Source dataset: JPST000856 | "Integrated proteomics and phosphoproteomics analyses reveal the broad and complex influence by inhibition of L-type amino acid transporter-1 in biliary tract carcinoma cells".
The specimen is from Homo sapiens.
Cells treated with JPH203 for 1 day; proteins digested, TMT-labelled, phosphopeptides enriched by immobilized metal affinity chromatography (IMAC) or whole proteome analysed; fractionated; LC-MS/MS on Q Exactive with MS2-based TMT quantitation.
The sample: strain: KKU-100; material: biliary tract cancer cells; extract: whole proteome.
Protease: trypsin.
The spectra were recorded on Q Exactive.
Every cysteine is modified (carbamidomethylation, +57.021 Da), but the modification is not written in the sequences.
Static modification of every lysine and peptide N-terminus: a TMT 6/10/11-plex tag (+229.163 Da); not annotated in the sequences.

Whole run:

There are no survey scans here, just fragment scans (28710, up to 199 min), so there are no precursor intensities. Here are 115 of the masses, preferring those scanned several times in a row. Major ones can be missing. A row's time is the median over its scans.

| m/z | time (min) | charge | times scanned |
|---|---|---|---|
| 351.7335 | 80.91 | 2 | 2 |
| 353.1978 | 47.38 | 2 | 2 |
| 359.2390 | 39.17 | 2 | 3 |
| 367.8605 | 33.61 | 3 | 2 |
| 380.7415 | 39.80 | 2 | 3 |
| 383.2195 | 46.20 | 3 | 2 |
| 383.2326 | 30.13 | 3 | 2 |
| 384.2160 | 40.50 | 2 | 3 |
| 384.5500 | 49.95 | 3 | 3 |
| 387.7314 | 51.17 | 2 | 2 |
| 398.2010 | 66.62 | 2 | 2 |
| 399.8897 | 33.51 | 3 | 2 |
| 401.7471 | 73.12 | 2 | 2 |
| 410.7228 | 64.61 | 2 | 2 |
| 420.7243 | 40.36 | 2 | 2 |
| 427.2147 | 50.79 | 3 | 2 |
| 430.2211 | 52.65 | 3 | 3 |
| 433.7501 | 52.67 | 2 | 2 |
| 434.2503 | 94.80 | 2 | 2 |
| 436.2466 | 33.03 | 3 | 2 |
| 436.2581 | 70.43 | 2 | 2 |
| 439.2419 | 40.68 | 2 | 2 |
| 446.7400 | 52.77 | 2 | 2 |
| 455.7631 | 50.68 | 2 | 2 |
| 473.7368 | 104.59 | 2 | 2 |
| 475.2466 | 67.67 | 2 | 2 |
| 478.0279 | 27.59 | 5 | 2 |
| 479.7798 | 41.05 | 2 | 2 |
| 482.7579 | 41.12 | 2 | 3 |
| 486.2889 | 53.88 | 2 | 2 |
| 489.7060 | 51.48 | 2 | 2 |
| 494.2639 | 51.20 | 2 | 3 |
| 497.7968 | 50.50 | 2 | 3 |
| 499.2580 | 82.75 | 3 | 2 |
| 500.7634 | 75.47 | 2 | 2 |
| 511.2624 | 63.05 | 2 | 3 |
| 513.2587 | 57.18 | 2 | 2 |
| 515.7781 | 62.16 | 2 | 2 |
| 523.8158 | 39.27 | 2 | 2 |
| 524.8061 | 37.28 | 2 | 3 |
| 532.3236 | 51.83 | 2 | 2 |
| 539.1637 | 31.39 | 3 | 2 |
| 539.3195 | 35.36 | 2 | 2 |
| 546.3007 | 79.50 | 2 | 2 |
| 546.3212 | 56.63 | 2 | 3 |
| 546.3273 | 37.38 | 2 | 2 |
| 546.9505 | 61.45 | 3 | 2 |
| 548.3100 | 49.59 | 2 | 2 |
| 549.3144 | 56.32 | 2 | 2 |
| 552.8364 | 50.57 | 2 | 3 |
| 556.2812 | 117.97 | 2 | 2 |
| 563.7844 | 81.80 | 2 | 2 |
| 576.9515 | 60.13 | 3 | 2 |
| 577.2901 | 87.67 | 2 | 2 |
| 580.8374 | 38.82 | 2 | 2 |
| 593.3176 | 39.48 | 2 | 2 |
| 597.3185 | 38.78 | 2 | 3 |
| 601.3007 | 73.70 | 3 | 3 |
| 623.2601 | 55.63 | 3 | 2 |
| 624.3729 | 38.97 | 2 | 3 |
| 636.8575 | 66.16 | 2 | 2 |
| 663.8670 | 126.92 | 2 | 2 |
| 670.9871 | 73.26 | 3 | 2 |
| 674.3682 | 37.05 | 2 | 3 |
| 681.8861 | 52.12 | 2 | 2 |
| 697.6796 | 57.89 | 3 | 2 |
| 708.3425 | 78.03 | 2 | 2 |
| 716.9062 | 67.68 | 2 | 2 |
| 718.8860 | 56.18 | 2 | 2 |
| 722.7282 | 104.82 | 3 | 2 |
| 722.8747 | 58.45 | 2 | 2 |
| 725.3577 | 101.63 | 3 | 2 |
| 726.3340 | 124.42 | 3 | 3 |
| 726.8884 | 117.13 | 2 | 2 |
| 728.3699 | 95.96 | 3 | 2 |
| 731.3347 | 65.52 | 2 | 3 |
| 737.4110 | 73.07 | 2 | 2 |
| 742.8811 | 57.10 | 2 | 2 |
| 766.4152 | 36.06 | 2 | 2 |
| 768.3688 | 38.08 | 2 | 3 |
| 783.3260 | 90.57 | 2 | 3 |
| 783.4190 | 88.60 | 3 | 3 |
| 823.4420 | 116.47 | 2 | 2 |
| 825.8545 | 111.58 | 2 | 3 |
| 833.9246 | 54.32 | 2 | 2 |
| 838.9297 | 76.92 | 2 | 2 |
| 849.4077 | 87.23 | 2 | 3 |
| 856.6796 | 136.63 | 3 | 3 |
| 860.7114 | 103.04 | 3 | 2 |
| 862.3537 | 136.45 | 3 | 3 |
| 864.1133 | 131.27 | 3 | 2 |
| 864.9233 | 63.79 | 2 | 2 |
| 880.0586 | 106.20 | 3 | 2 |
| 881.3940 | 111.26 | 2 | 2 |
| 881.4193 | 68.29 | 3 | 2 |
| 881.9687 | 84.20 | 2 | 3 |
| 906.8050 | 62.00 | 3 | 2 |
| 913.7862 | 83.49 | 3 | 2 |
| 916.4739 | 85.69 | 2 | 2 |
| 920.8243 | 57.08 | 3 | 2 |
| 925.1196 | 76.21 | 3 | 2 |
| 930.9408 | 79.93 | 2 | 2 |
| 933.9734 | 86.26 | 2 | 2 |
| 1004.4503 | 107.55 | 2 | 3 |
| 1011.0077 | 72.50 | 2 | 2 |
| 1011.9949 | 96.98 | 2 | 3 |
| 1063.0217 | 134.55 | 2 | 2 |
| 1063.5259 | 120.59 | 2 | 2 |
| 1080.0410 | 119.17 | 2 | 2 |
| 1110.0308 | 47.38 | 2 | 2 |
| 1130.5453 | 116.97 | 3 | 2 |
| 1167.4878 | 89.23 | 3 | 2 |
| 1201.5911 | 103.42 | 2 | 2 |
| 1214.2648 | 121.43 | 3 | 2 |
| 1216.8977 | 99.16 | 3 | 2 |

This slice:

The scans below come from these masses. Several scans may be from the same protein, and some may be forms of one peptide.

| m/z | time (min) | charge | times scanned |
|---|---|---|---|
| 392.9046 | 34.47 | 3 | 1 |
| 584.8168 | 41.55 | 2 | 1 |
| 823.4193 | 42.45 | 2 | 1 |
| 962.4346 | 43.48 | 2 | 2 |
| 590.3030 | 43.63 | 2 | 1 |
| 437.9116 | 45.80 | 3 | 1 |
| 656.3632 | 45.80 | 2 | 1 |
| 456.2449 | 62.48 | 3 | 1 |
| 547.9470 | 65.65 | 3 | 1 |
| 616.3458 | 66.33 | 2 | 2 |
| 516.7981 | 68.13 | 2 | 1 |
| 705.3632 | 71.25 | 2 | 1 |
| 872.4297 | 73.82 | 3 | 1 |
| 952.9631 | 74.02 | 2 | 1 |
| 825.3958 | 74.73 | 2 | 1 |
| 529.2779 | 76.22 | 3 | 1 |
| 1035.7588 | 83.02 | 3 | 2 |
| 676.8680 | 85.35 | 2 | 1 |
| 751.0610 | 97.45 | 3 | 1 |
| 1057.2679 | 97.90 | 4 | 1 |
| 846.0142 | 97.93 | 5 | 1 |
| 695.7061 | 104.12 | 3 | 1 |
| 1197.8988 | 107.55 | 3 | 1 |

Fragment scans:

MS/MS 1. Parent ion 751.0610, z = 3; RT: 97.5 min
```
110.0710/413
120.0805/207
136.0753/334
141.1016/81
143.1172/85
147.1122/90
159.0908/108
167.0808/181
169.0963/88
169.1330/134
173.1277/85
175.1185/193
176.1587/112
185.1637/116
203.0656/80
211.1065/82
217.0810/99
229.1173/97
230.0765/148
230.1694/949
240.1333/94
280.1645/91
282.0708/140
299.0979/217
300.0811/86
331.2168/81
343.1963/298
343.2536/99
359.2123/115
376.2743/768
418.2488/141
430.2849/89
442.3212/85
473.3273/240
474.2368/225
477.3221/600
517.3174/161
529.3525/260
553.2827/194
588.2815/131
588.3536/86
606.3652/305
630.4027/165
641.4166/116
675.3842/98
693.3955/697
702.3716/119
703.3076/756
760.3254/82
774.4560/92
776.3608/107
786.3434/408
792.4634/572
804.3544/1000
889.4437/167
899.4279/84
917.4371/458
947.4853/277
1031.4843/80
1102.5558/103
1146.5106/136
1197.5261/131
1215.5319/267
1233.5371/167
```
Top hit: EDNDTINDSLIVSETK (99%)
Source protein: Telomere-associated protein RIF1 (RIF1, Q5UIP0)
Identified fragments:
203.0656 DS internal
217.0810 DT internal
230.0765 DN internal
230.1694 whole tag
331.2168 a1
359.2123 b1
376.2743 y1
474.2368 b2
477.3221 y2
588.2815 b3
588.3536 y3-H2O
606.3652 y3
675.3842 y4-H2O
693.3955 y4
703.3076 b4
774.4560 y5-H2O
776.3608 a5
786.3434 b5-H2O
792.4634 y5
804.3544 b5
889.4437 a6
899.4279 b6-H2O
917.4371 b6
1031.4843 b7
1146.5106 b8
1215.5319 b9-H2O
1233.5371 b9

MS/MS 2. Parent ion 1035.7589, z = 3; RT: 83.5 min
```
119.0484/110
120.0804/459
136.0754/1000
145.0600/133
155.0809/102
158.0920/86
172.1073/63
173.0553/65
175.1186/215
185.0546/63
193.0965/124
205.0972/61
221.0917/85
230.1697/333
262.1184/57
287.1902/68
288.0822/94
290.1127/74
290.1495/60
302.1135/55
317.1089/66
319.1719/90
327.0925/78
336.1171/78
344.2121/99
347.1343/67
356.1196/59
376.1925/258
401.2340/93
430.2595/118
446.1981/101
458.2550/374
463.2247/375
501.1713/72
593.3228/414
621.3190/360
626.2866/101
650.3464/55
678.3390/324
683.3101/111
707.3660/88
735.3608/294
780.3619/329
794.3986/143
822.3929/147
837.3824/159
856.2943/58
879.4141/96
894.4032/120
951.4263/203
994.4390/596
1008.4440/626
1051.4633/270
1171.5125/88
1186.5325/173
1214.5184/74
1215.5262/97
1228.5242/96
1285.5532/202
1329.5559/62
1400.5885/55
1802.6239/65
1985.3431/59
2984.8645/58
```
Top hit: GGGGYGGSGDGYN[+0.9840]GFGN[+0.9840]DGGYGGGGPGYSGGSR (90%)
Source protein: Heterogeneous nuclear ribonucleoprotein A1 (HNRNPA1, P09651)
Identified fragments:
120.0804 Imm-F
136.0754 Imm-Y
145.0600 GS internal
155.0809 GP internal
158.0920 y1-NH3
173.0553 GD internal
175.1186 y1
193.0965 GY-CO internal
205.0972 GF internal
221.0917 GY internal
230.1697 whole tag
262.1184 GFG internal
287.1902 b1
288.0822 GN[+0.9840]D internal
317.1089 GSGD internal
319.1719 y3
336.1171 DGY internal
344.2121 b2
376.1925 y4
401.2340 b3
430.2595 a4
446.1981 y5-NH3
458.2550 b4
463.2247 y5
593.3228 a5
621.3190 b5
626.2866 y6
650.3464 a6
678.3390 b6
683.3101 y7
707.3660 a7
735.3608 b7
780.3619 y8
794.3986 a8
822.3929 b8
837.3824 y9
879.4141 b9
894.4032 y10
951.4263 y11
994.4390 b10
1008.4440 y12
1051.4633 b11
1171.5125 y13
1186.5325 a12
1214.5184 b12
1215.5262 b12 isotope
1228.5242 y14
1285.5532 y15
1329.5559 b13
1400.5885 y16

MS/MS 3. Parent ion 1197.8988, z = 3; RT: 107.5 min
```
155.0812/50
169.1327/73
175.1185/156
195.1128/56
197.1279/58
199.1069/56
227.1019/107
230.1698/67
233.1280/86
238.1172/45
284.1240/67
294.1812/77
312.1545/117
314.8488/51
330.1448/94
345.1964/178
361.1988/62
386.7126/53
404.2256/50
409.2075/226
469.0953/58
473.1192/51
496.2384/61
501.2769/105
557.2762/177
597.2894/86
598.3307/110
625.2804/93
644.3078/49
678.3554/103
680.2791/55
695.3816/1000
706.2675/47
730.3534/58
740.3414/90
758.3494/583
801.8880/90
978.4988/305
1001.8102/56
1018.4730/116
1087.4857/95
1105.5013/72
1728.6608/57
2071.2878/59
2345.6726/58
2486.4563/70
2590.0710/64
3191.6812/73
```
Top hit: DPDSNPYSLLDTSEPEPPVDSEPGEPPPASAR (90%)
Source protein: RNA-binding protein FXR2 (FXR2, P51116)
Identified fragments:
155.0812 PG internal
169.1327 PV-CO internal
175.1185 y1
195.1128 PP internal
197.1279 PV internal
199.1069 EP-CO internal
227.1019 EP internal
230.1698 whole tag
284.1240 EPG internal
294.1812 PPV internal
312.1545 PVD internal
345.1964 b1
404.2256 y4
409.2075 PPVD internal
496.2384 PPVDS internal
501.2769 y5
557.2762 b3
598.3307 y6
625.2804 PPVDSE internal
644.3078 b4
678.3554 y7-NH3
695.3816 y7
730.3534 a5
740.3414 b5-H2O
758.3494 b5
801.8880 y16++
978.4988 y10
1018.4730 b7
1087.4857 b8-H2O
1105.5013 b8

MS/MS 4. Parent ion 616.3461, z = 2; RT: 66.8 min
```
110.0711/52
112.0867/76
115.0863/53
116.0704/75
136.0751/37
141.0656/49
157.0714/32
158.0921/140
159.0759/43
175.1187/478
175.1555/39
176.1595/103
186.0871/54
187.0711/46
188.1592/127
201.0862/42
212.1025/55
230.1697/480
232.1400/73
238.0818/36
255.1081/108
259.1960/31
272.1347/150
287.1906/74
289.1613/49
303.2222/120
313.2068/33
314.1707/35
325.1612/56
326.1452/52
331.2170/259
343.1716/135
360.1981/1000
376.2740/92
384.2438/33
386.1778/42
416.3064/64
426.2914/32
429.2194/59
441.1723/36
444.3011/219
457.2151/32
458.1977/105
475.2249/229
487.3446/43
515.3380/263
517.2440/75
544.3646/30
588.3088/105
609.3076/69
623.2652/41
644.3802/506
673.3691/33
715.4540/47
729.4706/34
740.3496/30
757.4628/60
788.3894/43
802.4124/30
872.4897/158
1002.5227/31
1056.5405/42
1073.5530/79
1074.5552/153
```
Top hit: TLAEIN[+0.9840]ANR (99%)
Source protein: Cytoplasmic dynein 1 intermediate chain 2 (DYNC1I2, Q13409)
Identified fragments:
112.0867 Imm-R-NH3
158.0921 y1-NH3
159.0759 N[+0.9840]A-CO internal
175.1187 y1
186.0871 AN internal
187.0711 N[+0.9840]A internal
201.0862 AE internal
230.1697 whole tag
272.1347 y2-NH3
289.1613 y2
303.2222 a1
314.1707 LAE internal
331.2170 b1
343.1716 y3-NH3
360.1981 y3
416.3064 a2
426.2914 b2-H2O
444.3011 b2
457.2151 y4-H2O
458.1977 y4-NH3
475.2249 y4
487.3446 a3
515.3380 b3
588.3088 y5
644.3802 b4
729.4706 a5
757.4628 b5
788.3894 y7
872.4897 b6

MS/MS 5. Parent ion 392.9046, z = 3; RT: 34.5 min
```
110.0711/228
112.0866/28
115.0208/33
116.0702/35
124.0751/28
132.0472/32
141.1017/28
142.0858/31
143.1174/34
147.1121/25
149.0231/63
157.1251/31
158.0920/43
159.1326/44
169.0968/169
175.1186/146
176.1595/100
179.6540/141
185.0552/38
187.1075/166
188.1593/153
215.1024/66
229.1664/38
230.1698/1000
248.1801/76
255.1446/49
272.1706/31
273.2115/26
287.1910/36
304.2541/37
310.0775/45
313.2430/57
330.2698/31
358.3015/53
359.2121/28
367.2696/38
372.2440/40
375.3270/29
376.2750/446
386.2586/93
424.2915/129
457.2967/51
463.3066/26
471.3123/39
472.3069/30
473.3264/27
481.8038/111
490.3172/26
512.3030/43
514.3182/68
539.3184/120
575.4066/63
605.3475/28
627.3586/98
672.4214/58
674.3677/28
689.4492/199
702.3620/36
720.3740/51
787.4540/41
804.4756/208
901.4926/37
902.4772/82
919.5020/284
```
Top hit: no reliable match

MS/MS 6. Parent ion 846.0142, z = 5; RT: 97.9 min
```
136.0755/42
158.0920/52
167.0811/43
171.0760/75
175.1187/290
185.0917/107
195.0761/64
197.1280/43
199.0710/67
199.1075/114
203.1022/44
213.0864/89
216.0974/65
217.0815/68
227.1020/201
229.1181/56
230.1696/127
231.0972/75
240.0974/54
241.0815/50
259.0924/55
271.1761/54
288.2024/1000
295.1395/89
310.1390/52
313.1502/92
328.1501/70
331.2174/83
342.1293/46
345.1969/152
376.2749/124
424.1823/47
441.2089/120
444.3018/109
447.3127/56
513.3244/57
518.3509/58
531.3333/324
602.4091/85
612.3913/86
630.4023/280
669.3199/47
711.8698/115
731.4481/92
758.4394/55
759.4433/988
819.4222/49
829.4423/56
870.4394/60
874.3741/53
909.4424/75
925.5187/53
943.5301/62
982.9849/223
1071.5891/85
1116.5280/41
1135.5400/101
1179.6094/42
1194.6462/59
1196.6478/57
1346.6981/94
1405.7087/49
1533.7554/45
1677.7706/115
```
Top hit: TLSVEPSQQLDTASTEETDPETSQPEPNRPSELDLR (90%)
Source protein: Gem-associated protein 5 (GEMIN5, Q8TEQ6)
Identified fragments:
158.0920 y1-NH3
167.0811 PS-H2O internal
175.1187 y1
185.0917 PS internal
199.0710 DT-H2O internal
199.1075 EP-CO internal
203.1022 TE-CO internal
213.0864 DP internal
216.0974 SQ internal
217.0815 DT internal
227.1020 EP internal
229.1181 VE internal
230.1696 whole tag
231.0972 TE internal
241.0815 EE-H2O internal
259.0924 EE internal
271.1761 y2-NH3
288.2024 y2
295.1395 PSQ-H2O internal
310.1390 PET-H2O internal
313.1502 PSQ internal
328.1501 PET internal
331.2174 b1
342.1293 DPE internal
441.2089 PSQQ internal
444.3018 b2
513.3244 b3-H2O
531.3333 b3
602.4091 a4
612.3913 b4-H2O
630.4023 b4
669.3199 PSQQLD internal
711.8698 y12++
731.4481 a5
759.4433 b5
819.4222 y14++
829.4423 y7
925.5187 b7-H2O
943.5301 b7
982.9849 y17++
1071.5891 b8
1179.6094 y10-NH3
1196.6478 y10
1405.7087 y12-NH3
1533.7554 y13-NH3

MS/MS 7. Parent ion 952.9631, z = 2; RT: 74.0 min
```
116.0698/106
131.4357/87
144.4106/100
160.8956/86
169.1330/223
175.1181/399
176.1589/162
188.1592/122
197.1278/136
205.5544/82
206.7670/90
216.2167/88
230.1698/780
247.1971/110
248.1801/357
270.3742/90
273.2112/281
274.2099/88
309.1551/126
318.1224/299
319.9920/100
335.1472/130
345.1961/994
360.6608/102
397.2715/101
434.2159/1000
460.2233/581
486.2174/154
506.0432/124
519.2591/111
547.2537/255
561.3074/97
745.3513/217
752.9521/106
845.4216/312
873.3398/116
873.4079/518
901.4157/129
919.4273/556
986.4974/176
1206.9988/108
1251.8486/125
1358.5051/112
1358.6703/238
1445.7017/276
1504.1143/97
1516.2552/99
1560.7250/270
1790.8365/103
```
Top hit: N[+0.9840]DSPTQIPVSSDVCR (99%)
Source protein: TBC1 domain family member 15 (TBC1D15, Q8TC07)
Identified fragments:
169.1330 PV-CO internal
175.1181 y1
197.1278 PV internal
230.1698 whole tag
318.1224 y2-NH3
335.1472 y2
345.1961 b1
434.2159 y3
460.2233 b2
486.2174 PVSSD internal
519.2591 a3
547.2537 b3
745.3513 b5
845.4216 a6
873.4079 b6
901.4157 y8-H2O
919.4273 y8
986.4974 b7
1358.6703 y12
1445.7017 y13
1560.7250 y14

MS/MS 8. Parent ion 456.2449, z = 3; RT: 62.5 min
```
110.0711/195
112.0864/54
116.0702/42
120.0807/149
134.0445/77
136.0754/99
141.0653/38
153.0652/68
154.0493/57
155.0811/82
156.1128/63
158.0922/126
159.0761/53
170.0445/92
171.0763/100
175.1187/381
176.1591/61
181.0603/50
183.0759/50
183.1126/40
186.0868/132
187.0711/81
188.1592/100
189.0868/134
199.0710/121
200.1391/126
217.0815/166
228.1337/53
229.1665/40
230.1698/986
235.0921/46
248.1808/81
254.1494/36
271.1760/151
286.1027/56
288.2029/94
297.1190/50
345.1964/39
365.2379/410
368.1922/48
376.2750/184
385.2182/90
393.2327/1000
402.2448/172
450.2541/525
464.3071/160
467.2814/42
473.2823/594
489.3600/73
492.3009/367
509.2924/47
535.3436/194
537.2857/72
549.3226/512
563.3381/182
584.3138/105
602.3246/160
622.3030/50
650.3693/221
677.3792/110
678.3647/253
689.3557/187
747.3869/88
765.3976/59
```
Top hit: YVGESEANIR (99%)
Source protein: Vesicle-fusing ATPase (NSF, P46459)
Identified fragments:
112.0864 Imm-R-NH3
136.0754 Imm-Y
158.0922 y1-NH3
159.0761 GE-CO internal
175.1187 y1
186.0868 AN internal
187.0711 GE internal
189.0868 ES-CO internal
199.0710 ES-H2O internal
200.1391 NI-CO internal
217.0815 ES internal
228.1337 NI internal
230.1698 whole tag
271.1760 y2-NH3
288.2029 y2
365.2379 a1
385.2182 y3-NH3
393.2327 b1
402.2448 y3
464.3071 a2
473.2823 y4
492.3009 b2
549.3226 b3
584.3138 y5-H2O
602.3246 y5
650.3693 a4
678.3647 b4
689.3557 y6
747.3869 b5-H2O
765.3976 b5

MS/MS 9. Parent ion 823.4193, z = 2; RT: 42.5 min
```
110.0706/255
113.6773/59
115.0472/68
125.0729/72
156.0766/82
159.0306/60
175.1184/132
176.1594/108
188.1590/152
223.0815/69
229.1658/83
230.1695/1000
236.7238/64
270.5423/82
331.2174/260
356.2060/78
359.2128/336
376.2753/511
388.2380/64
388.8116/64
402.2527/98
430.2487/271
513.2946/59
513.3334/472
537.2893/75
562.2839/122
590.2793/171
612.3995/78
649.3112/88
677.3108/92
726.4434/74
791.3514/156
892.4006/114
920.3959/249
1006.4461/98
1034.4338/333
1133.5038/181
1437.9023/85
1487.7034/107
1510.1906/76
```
Top hit: EACSNENVHK (99%)
Source protein: RNA-binding protein FXR2 (FXR2, P51116)
Identified fragments:
110.0706 Imm-H
230.1695 whole tag
331.2174 a1
359.2128 b1
376.2753 y1
402.2527 a2
430.2487 b2
513.3334 y2
562.2839 a3
590.2793 b3
612.3995 y3
649.3112 a4
677.3108 b4
726.4434 y4
791.3514 b5
892.4006 a6
920.3959 b6
1006.4461 a7
1034.4338 b7
1133.5038 b8

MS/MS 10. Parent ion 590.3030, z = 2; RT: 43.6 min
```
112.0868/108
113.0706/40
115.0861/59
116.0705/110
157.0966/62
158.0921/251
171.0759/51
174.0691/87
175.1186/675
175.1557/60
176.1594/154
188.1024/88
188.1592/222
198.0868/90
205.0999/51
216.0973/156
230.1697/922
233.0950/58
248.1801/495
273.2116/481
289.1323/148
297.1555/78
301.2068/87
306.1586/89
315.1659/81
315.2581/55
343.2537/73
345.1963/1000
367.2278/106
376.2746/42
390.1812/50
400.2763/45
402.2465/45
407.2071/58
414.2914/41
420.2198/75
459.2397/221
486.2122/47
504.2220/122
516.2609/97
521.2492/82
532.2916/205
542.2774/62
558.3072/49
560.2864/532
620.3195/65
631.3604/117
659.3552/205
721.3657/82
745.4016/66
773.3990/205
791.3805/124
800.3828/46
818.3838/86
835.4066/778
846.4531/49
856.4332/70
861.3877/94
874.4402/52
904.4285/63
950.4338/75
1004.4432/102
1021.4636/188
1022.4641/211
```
Top hit: N[+0.9840]NTVNTMR (99%)
Source protein: Glycogen phosphorylase, brain form (PYGB, P11216) (or a close relative)
Identified fragments:
112.0868 Imm-R-NH3
158.0921 y1-NH3
175.1186 y1
188.1024 NT-CO internal
198.0868 NT-H2O internal
205.0999 TM-CO internal
216.0973 NT internal
230.1697 whole tag
233.0950 TM internal
289.1323 y2-NH3
297.1555 NTV-H2O internal
306.1586 y2
315.1659 NTV internal
345.1963 b1
390.1812 y3-NH3
407.2071 y3
459.2397 b2
504.2220 y4-NH3
521.2492 y4
532.2916 a3
542.2774 b3-H2O
560.2864 b3
620.3195 y5
631.3604 a4
659.3552 b4
721.3657 y6
745.4016 a5
773.3990 b5
818.3838 y7-NH3
835.4066 y7
846.4531 a6
856.4332 b6-H2O
874.4402 b6

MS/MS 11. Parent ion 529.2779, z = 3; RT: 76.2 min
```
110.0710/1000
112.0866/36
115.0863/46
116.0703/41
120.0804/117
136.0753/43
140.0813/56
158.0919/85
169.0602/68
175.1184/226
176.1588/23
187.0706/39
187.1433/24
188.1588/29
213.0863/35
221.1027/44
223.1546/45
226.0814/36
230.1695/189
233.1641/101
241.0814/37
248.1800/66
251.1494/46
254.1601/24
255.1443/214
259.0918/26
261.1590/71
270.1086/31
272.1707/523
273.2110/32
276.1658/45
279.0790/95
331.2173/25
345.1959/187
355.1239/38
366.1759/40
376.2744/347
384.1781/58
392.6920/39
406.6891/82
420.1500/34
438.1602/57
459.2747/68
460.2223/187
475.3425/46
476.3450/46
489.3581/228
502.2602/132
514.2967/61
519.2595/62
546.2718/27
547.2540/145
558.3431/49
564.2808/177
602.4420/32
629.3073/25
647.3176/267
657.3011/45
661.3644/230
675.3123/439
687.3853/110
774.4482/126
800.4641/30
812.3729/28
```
Top hit: N[+0.9840]DSQHLFIEPR (99%)
Source protein: Gem-associated protein 5 (GEMIN5, Q8TEQ6)
Identified fragments:
110.0710 Imm-H
112.0866 Imm-R-NH3
120.0804 Imm-F
158.0919 y1-NH3
175.1184 y1
223.1546 HL-CO internal
230.1695 whole tag
233.1641 LF-CO internal
251.1494 HL internal
254.1601 y2-H2O
255.1443 y2-NH3
261.1590 LF internal
272.1707 y2
345.1959 b1
406.6891 b5++
460.2223 b2
514.2967 y4
519.2595 a3
547.2540 b3
647.3176 a4
657.3011 b4-H2O
661.3644 y5
675.3123 b4
774.4482 y6
812.3729 b5

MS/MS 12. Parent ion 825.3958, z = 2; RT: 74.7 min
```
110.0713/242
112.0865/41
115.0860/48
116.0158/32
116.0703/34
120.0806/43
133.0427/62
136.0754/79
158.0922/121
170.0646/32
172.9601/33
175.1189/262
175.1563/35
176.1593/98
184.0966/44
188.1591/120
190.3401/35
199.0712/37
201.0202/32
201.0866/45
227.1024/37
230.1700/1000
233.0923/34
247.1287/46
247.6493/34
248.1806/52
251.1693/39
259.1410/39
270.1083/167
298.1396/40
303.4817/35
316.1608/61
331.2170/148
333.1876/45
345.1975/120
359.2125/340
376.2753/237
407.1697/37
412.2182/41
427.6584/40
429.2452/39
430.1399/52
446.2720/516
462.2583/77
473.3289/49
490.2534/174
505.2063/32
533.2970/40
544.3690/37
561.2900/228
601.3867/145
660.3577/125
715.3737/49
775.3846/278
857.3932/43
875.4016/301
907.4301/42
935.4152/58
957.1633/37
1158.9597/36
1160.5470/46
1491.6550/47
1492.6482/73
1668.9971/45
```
Top hit: EMAVDCPGDLGTR (99%)
Source protein: Protein PALS1 (PALS1, Q8N3R9)
Identified fragments:
112.0865 Imm-R-NH3
133.0427 Imm-C(cam)
158.0922 y1-NH3
175.1189 y1
230.1700 whole tag
259.1410 y2-NH3
270.1083 PGD internal
316.1608 y3-NH3
331.2170 a1
333.1876 y3
359.2125 b1
429.2452 y4-NH3
430.1399 DCPG internal
446.2720 y4
462.2583 a2
490.2534 b2
533.2970 a3
561.2900 b3
660.3577 b4
715.3737 y7
775.3846 b5
857.3932 y8-H2O
875.4016 y8
935.4152 b6

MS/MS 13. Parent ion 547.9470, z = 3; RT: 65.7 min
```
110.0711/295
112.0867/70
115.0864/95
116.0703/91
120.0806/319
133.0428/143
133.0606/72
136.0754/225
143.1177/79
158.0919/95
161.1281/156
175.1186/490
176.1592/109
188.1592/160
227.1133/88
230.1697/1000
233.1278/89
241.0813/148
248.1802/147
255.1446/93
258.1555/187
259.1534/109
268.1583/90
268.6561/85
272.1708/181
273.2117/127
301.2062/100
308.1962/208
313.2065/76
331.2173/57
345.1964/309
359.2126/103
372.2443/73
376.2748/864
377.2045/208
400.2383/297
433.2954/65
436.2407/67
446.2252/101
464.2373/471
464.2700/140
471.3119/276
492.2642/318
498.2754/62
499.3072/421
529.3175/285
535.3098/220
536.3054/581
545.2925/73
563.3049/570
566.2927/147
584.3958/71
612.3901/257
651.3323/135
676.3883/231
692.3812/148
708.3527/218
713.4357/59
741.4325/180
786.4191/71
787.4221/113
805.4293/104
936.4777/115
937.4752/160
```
Top hit: M[+15.9949]SVIEEGDCK (99%)
Source protein: Glycogen phosphorylase, brain form (PYGB, P11216)
Identified fragments:
133.0428 Imm-C(cam)
230.1697 whole tag
268.6561 y2++
376.2748 y1
377.2045 b1
400.2383 b2-CH4SO
436.2407 a2
446.2252 b2-H2O
464.2373 b2
499.3072 b3-CH4SO
535.3098 a3
536.3054 y2
545.2925 b3-H2O
563.3049 b3
612.3901 b4-CH4SO
651.3323 y3
676.3883 b4
708.3527 y4
741.4325 b5-CH4SO
787.4221 b5-H2O
805.4293 b5

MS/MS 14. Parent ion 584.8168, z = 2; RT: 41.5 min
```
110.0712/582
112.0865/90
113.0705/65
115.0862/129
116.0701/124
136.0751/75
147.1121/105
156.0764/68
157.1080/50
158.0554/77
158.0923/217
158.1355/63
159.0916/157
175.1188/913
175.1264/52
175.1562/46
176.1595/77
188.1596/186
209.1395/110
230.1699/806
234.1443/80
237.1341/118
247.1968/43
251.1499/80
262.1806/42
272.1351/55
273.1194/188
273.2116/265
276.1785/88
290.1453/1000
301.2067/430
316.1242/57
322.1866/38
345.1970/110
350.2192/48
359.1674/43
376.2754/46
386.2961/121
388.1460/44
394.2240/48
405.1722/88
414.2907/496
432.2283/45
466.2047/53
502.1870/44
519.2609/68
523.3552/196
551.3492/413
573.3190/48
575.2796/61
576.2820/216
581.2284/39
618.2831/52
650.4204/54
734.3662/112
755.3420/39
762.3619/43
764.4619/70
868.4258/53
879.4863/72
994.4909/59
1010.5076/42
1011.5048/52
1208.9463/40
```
Top hit: ALHVNN[+0.9840]DR (99%)
Source protein: Pre-mRNA-processing-splicing factor 8 (PRPF8, Q6P2Q9)
Identified fragments:
110.0712 Imm-H
112.0865 Imm-R-NH3
157.1080 y1-H2O
158.0923 y1-NH3
175.1188 y1
209.1395 HV-CO internal
230.1699 whole tag
237.1341 HV internal
251.1499 LH internal
272.1351 y2-H2O
273.1194 y2-NH3
273.2116 a1
290.1453 y2
301.2067 b1
350.2192 LHV internal
386.2961 a2
388.1460 y3-NH3
405.1722 y3
414.2907 b2
466.2047 HVNN[+0.9840] internal
502.1870 y4-NH3
523.3552 a3
551.3492 b3
618.2831 y5
650.4204 b4
755.3420 y6
764.4619 b5
868.4258 y7
879.4863 b6

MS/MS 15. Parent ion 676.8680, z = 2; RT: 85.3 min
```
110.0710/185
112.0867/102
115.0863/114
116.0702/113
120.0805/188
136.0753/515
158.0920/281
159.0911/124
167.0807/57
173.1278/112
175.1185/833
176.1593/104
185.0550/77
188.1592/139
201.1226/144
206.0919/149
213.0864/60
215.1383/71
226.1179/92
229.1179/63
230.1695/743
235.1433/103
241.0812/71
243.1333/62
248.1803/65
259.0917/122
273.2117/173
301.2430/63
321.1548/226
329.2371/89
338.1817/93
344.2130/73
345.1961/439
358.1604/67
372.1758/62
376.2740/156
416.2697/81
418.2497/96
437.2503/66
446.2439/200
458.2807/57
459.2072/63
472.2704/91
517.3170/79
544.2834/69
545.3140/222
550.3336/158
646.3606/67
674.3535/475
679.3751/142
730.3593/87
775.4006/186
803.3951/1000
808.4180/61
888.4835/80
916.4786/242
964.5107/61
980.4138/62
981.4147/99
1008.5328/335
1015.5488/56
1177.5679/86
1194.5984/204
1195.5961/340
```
Top hit: DTVEEIVYR (99%)
Source protein: Chromodomain-helicase-DNA-binding protein 1-like (CHD1L, Q86WJ1)
Identified fragments:
112.0867 Imm-R-NH3
136.0753 Imm-Y
158.0920 y1-NH3
173.1278 TV-CO internal
175.1185 y1
201.1226 TV internal
215.1383 EI-CO internal
229.1179 VE internal
230.1695 whole tag
241.0812 EE-H2O internal
243.1333 EI internal
259.0917 EE internal
321.1548 y2-NH3
338.1817 y2
345.1961 b1
358.1604 VEE internal
372.1758 EEI internal
418.2497 a2
437.2503 y3
446.2439 b2
459.2072 TVEE internal
517.3170 a3
545.3140 b3
550.3336 y4
646.3606 a4
674.3535 b4
679.3751 y5
775.4006 a5
803.3951 b5
808.4180 y6
888.4835 a6
916.4786 b6
1008.5328 y8
1015.5488 b7

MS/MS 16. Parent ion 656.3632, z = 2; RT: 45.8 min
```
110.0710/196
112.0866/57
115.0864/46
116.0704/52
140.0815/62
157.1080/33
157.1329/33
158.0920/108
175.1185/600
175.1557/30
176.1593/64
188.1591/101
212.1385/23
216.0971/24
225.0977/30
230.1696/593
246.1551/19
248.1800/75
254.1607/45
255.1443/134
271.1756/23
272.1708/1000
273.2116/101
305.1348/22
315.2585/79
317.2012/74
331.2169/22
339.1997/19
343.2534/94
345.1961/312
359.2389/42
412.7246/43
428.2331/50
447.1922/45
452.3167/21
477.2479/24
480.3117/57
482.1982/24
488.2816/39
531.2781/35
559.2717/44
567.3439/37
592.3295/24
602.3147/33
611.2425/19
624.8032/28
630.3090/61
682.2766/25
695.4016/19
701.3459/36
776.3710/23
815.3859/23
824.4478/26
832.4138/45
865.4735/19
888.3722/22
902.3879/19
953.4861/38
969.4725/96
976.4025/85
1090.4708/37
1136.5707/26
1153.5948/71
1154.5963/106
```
Top hit: IHSQEEALR (99%)
Source protein: Pyridoxal kinase (PDXK, O00764)
Identified fragments:
110.0710 Imm-H
112.0866 Imm-R-NH3
157.1080 y1-H2O
158.0920 y1-NH3
175.1185 y1
230.1696 whole tag
271.1756 y2-NH3
315.2585 a1
339.1997 b4-H2O++
343.2534 b1
359.2389 y3
412.7246 b5++
452.3167 a2
477.2479 b6++
480.3117 b2
482.1982 HSQE internal
488.2816 y4
567.3439 b3
695.4016 b4
815.3859 y7-NH3
824.4478 b5
832.4138 y7
953.4861 b6
969.4725 y8

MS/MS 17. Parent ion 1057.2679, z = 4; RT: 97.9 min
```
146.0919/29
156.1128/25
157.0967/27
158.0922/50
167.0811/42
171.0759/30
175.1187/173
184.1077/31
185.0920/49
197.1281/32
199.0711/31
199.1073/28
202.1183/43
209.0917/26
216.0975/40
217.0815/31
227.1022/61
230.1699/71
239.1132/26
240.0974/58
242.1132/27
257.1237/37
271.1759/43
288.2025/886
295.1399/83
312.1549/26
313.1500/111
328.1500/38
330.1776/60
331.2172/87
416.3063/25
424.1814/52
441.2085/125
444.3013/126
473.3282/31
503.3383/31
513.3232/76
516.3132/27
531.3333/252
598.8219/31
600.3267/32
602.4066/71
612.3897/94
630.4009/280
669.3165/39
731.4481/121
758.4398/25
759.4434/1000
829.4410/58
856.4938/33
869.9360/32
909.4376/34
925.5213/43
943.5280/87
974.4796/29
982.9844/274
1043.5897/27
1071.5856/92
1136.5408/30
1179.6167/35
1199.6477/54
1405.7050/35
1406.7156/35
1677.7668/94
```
Same neutral mass as scan 6, at another charge and at about the same time. Recurring here: that scan's b4, b5, b7, b8, y1, y2, y7 and y17++.
Top hit: TLSVEPSQQLDTASTEETDPETSQPEPNRPSELDLR (90%)
Source protein: Gem-associated protein 5 (GEMIN5, Q8TEQ6)
Identified fragments:
157.0967 PS-CO internal
158.0922 y1-NH3
167.0811 PS-H2O internal
175.1187 y1
185.0920 PS internal
199.0711 DT-H2O internal
199.1073 EP-CO internal
202.1183 y3++
209.0917 EP-H2O internal
216.0975 SQ internal
217.0815 DT internal
227.1022 EP internal
230.1699 whole tag
257.1237 QQ internal
271.1759 y2-NH3
288.2025 y2
295.1399 PSQ-H2O internal
313.1500 PSQ internal
328.1500 PET internal
331.2172 b1
416.3063 a2
441.2085 PSQQ internal
444.3013 b2
503.3383 a3
513.3232 b3-H2O
516.3132 y4
531.3333 b3
598.8219 y10++
602.4066 a4
612.3897 b4-H2O
630.4009 b4
669.3165 PSQQLD internal
731.4481 a5
759.4434 b5
829.4410 y7
856.4938 b6
869.9360 y15++
925.5213 b7-H2O
943.5280 b7
974.4796 y17-NH3++
982.9844 y17++
1043.5897 a8
1071.5856 b8
1179.6167 y10-NH3
1199.6477 b9
1405.7050 y12-NH3
1406.7156 y12-NH3 isotope

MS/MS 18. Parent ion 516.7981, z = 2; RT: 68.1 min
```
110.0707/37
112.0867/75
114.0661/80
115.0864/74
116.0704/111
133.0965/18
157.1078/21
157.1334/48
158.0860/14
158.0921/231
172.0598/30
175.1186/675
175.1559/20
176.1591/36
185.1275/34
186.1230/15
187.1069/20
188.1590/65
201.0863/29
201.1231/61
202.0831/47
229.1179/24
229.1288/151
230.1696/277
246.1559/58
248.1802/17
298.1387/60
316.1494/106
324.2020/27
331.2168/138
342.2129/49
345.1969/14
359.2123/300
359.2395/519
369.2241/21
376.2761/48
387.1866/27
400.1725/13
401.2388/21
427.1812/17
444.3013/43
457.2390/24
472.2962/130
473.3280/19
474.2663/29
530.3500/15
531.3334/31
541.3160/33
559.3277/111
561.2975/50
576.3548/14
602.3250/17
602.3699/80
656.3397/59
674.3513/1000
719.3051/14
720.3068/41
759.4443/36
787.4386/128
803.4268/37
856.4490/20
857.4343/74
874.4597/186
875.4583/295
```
Top hit: ELSDLAR (50%); else EISDIAR (50%)
Source protein: Centrosomal protein of 290 kDa (CEP290, O15078) (or a close relative)
Identified fragments (best match):
112.0867 Imm-R-NH3
157.1078 y1-H2O
157.1334 LA-CO internal
158.0921 y1-NH3
175.1186 y1
185.1275 LA internal
201.1231 LS internal
229.1179 DL internal
229.1288 y2-NH3
230.1696 whole tag
246.1559 y2
298.1387 LSD-H2O internal
316.1494 LSD internal
331.2168 a1
342.2129 y3-NH3
359.2123 b1
359.2395 y3
387.1866 SDLA internal
444.3013 a2
457.2390 y4-NH3
472.2962 b2
474.2663 y4
531.3334 a3
541.3160 b3-H2O
559.3277 b3
561.2975 y5
656.3397 b4-H2O
674.3513 b4
759.4443 a5
787.4386 b5

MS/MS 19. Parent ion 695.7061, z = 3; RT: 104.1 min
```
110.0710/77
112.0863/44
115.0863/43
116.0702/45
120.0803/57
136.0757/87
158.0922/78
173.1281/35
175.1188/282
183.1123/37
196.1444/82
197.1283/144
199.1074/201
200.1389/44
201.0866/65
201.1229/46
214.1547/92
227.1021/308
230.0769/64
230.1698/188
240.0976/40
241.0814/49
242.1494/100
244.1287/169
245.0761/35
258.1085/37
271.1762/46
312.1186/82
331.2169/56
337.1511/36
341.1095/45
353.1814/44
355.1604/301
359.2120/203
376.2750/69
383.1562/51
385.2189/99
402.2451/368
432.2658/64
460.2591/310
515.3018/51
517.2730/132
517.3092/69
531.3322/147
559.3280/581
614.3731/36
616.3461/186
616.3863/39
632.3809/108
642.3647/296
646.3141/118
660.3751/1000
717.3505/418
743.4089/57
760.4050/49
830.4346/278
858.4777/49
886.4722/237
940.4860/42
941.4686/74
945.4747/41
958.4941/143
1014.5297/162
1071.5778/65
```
Top hit: ETVTPEQLQIAEDNLR (99%)
Source protein: Choline transporter-like protein 1 (SLC44A1, Q8WWI5)
Identified fragments:
112.0863 Imm-R-NH3
158.0922 y1-NH3
173.1281 TV-CO internal
175.1188 y1
183.1123 TV-H2O internal
199.1074 TP internal
201.0866 AE internal
201.1229 TV internal
214.1547 QL-CO internal
227.1021 PE internal
230.0769 DN internal
230.1698 whole tag
240.0976 EQ-H2O internal
242.1494 QL internal
245.0761 ED internal
258.1085 EQ internal
271.1762 y2-NH3
331.2169 a1
337.1511 PEQ-H2O internal
355.1604 PEQ internal
359.2120 b1
385.2189 y3-NH3
402.2451 y3
432.2658 a2
460.2591 b2
517.2730 y4
531.3322 a3
559.3280 b3
632.3809 a4
642.3647 b4-H2O
646.3141 y5
660.3751 b4
717.3505 y6
830.4346 y7
858.4777 a6
886.4722 b6
940.4860 y8-H2O
941.4686 y8-NH3
958.4941 y8
1014.5297 b7
1071.5778 y9

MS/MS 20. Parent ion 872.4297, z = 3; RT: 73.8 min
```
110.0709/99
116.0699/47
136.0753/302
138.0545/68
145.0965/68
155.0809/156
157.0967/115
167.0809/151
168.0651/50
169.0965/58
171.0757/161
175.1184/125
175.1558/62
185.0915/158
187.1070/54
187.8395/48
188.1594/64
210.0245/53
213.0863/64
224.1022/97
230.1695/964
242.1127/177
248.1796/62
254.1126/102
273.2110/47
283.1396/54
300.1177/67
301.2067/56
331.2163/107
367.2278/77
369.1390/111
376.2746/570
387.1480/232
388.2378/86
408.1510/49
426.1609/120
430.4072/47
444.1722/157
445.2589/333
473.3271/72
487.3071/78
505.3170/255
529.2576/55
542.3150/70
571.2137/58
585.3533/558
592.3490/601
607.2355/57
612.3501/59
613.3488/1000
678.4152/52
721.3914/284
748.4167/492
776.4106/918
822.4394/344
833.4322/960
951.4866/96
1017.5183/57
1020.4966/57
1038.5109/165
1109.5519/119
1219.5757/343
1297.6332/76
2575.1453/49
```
Top hit: TGGPAYGPSSDVSTASETESEK (99%)
Source protein: RNA-binding protein FXR2 (FXR2, P51116)
Identified fragments:
136.0753 Imm-Y
155.0809 GP internal
157.0967 PS-CO internal
167.0809 PS-H2O internal
169.0965 PA internal
185.0915 PS internal
187.1070 VS internal
224.1022 GPS-H2O internal
230.1695 whole tag
242.1127 GPS internal
283.1396 GGPA internal
331.2163 b1
376.2746 y1
387.1480 PSSD internal
388.2378 b2
445.2589 b3
487.3071 y2-H2O
505.3170 y2
542.3150 b4
585.3533 a5
592.3490 y3
613.3488 b5
721.3914 y4
748.4167 a6
776.4106 b6
822.4394 y5
833.4322 b7
951.4866 y6
1017.5183 b9
1020.4966 y7-H2O
1038.5109 y7
1109.5519 y8
1219.5757 b11
1297.6332 y10

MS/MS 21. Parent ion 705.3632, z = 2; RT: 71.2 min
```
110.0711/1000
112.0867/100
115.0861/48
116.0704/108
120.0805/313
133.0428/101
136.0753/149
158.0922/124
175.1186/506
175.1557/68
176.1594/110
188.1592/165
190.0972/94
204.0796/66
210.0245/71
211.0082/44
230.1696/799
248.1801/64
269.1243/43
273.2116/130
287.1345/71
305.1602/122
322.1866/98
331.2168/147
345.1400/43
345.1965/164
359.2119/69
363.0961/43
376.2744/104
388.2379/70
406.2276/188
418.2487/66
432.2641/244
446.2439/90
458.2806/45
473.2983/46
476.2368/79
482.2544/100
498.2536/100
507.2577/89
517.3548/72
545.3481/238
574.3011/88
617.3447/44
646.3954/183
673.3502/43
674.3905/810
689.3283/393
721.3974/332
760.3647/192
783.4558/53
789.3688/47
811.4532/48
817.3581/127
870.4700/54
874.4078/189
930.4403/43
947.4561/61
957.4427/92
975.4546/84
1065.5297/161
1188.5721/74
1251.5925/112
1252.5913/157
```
Top hit: DTQDANTIFR (99%)
Source protein: Ras GTPase-activating protein 2 (RASA2, Q15283)
Identified fragments:
112.0867 Imm-R-NH3
120.0805 Imm-F
158.0922 y1-NH3
175.1186 y1
230.1696 whole tag
269.1243 ANT-H2O internal
287.1345 ANT internal
305.1602 y2-NH3
322.1866 y2
345.1400 TQD internal
345.1965 b1
418.2487 a2
446.2439 b2
574.3011 b3
689.3283 b4
721.3974 y6
760.3647 b5
874.4078 b6
947.4561 y8-NH3
957.4427 b7-H2O
975.4546 b7
1065.5297 y9

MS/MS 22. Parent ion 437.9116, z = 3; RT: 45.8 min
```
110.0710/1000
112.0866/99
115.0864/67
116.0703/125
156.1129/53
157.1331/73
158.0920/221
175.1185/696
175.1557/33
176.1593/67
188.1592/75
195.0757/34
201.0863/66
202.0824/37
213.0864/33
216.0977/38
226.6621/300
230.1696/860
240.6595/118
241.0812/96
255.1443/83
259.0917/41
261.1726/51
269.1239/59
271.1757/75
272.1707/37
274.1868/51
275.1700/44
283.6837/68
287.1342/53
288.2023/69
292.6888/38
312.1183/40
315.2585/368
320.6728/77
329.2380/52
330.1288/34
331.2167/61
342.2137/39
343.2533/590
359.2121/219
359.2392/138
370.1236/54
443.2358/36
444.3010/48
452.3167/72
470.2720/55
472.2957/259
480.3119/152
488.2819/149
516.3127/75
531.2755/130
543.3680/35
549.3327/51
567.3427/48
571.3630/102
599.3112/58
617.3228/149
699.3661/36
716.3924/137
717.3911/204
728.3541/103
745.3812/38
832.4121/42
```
The same neutral mass as scan 16, in a different charge state and at about the same time. The peaks in common include that scan's b1, b2, b3, y1, y3, y4 and y7.
Top hit: IHSQEEALR (99%)
Source protein: Pyridoxal kinase (PDXK, O00764)
Identified fragments:
110.0710 Imm-H
112.0866 Imm-R-NH3
158.0920 y1-NH3
175.1185 y1
201.0863 EA internal
216.0977 SQ internal
230.1696 whole tag
240.6595 b2++
241.0812 EE-H2O internal
259.0917 EE internal
271.1757 y2-NH3
275.1700 b3-H2O++
288.2023 y2
312.1183 EEA-H2O internal
315.2585 a1
330.1288 EEA internal
342.2137 y3-NH3
343.2533 b1
359.2392 y3
452.3167 a2
470.2720 y4-H2O
480.3119 b2
488.2819 y4
549.3327 b3-H2O
567.3427 b3
599.3112 y5-H2O
617.3228 y5
728.3541 y6-NH3
745.3812 y6
832.4121 y7

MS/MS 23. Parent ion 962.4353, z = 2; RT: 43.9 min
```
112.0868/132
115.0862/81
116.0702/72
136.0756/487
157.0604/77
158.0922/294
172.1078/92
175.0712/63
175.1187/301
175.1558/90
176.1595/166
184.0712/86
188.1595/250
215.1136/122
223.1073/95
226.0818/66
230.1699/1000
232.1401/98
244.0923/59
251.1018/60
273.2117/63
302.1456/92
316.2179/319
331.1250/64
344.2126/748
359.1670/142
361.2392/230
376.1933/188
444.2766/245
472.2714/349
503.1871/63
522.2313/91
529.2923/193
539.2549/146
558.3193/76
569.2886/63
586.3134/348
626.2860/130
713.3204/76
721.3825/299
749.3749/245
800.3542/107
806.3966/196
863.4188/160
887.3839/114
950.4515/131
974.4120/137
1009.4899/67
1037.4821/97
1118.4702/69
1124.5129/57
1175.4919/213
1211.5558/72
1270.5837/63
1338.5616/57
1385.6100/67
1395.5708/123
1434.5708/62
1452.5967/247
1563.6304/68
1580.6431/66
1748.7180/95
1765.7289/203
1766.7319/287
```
Top hit: NQGGYGGSSSSSSYGSGR (99%)
Source protein: Heterogeneous nuclear ribonucleoprotein A1 (HNRNPA1, P09651) (or a close relative)
Identified fragments:
112.0868 Imm-R-NH3
136.0756 Imm-Y
157.0604 SS-H2O internal
158.0922 y1-NH3
175.0712 SS internal
175.1187 y1
215.1136 y2-NH3
223.1073 SY-CO internal
230.1699 whole tag
232.1401 y2
251.1018 SY internal
302.1456 y3-NH3
316.2179 a1
344.2126 b1
359.1670 y4-NH3
376.1933 y4
444.2766 a2
472.2714 b2
522.2313 y5-NH3
529.2923 b3
539.2549 y5
558.3193 a4
569.2886 b4-NH3
586.3134 b4
626.2860 y6
713.3204 y7
721.3825 a5
749.3749 b5
800.3542 y8
806.3966 b6
863.4188 b7
887.3839 y9
950.4515 b8
974.4120 y10
1009.4899 a9
1037.4821 b9
1118.4702 y12
1124.5129 b10
1175.4919 y13
1211.5558 b11
1338.5616 y14
1385.6100 b13
1395.5708 y15
1452.5967 y16
1563.6304 y17-NH3
1580.6431 y17

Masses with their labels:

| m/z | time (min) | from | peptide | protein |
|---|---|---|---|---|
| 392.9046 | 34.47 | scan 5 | no label | - |
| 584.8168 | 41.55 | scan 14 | ALHVNN[+0.9840]DR | PRPF8 |
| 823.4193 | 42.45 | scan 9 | EACSNENVHK | FXR2 |
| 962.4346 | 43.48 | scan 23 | NQGGYGGSSSSSSYGSGR | HNRNPA1 (or a close relative) |
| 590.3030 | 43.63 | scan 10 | N[+0.9840]NTVNTMR | PYGB (or a close relative) |
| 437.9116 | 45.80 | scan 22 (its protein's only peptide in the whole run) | IHSQEEALR | PDXK (rests on one peptide) |
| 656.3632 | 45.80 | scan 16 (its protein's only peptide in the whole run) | IHSQEEALR | PDXK (rests on one peptide) |
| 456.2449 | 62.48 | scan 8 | YVGESEANIR | NSF |
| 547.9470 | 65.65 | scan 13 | M[+15.9949]SVIEEGDCK | PYGB |
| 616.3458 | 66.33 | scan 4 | TLAEIN[+0.9840]ANR | DYNC1I2 |
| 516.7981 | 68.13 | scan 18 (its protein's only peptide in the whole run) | ELSDLAR (I or L uncertain) | CEP290 (or a close relative) (rests on one peptide) |
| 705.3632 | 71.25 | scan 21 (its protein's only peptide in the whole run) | DTQDANTIFR | RASA2 (rests on one peptide) |
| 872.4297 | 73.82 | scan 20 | TGGPAYGPSSDVSTASETESEK | FXR2 |
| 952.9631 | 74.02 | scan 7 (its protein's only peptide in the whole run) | N[+0.9840]DSPTQIPVSSDVCR | TBC1D15 (rests on one peptide) |
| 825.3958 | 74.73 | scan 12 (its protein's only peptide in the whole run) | EMAVDCPGDLGTR | PALS1 (rests on one peptide) |
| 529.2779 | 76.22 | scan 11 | N[+0.9840]DSQHLFIEPR | GEMIN5 |
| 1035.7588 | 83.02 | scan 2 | GGGGYGGSGDGYN[+0.9840]GFGN[+0.9840]DGGYGGGGPGYSGGSR | HNRNPA1 |
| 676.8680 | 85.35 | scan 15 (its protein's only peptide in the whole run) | DTVEEIVYR | CHD1L (rests on one peptide) |
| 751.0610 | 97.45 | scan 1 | EDNDTINDSLIVSETK | RIF1 |
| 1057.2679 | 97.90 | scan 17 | TLSVEPSQQLDTASTEETDPETSQPEPNRPSELDLR | GEMIN5 |
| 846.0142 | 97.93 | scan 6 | TLSVEPSQQLDTASTEETDPETSQPEPNRPSELDLR | GEMIN5 |
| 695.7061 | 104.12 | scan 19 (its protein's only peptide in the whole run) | ETVTPEQLQIAEDNLR | SLC44A1 (rests on one peptide) |
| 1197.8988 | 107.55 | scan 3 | DPDSNPYSLLDTSEPEPPVDSEPGEPPPASAR | FXR2 |

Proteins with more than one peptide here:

- Scans 2 and 23: 2 peptides of Heterogeneous nuclear ribonucleoprotein A1 (HNRNPA1, P09651). These scans cover residues 233-265 and 353-370 of its 372 residues. 1 of the peptides could also come from a close relative.
- Scans 3, 9 and 20: 3 peptides of RNA-binding protein FXR2 (FXR2, P51116). These scans cover residues 149-158, 438-459 and 513-544 of its 673 residues.
- Scans 6, 11 and 17: 2 peptides of Gem-associated protein 5 (GEMIN5, Q8TEQ6). These scans cover residues 142-152 and 1309-1344 of its 1508 residues.
- Scans 10 and 13: 2 peptides of Glycogen phosphorylase, brain form (PYGB, P11216). These scans cover residues 236-243 and 429-438 of its 843 residues. 1 of the peptides could also come from a close relative.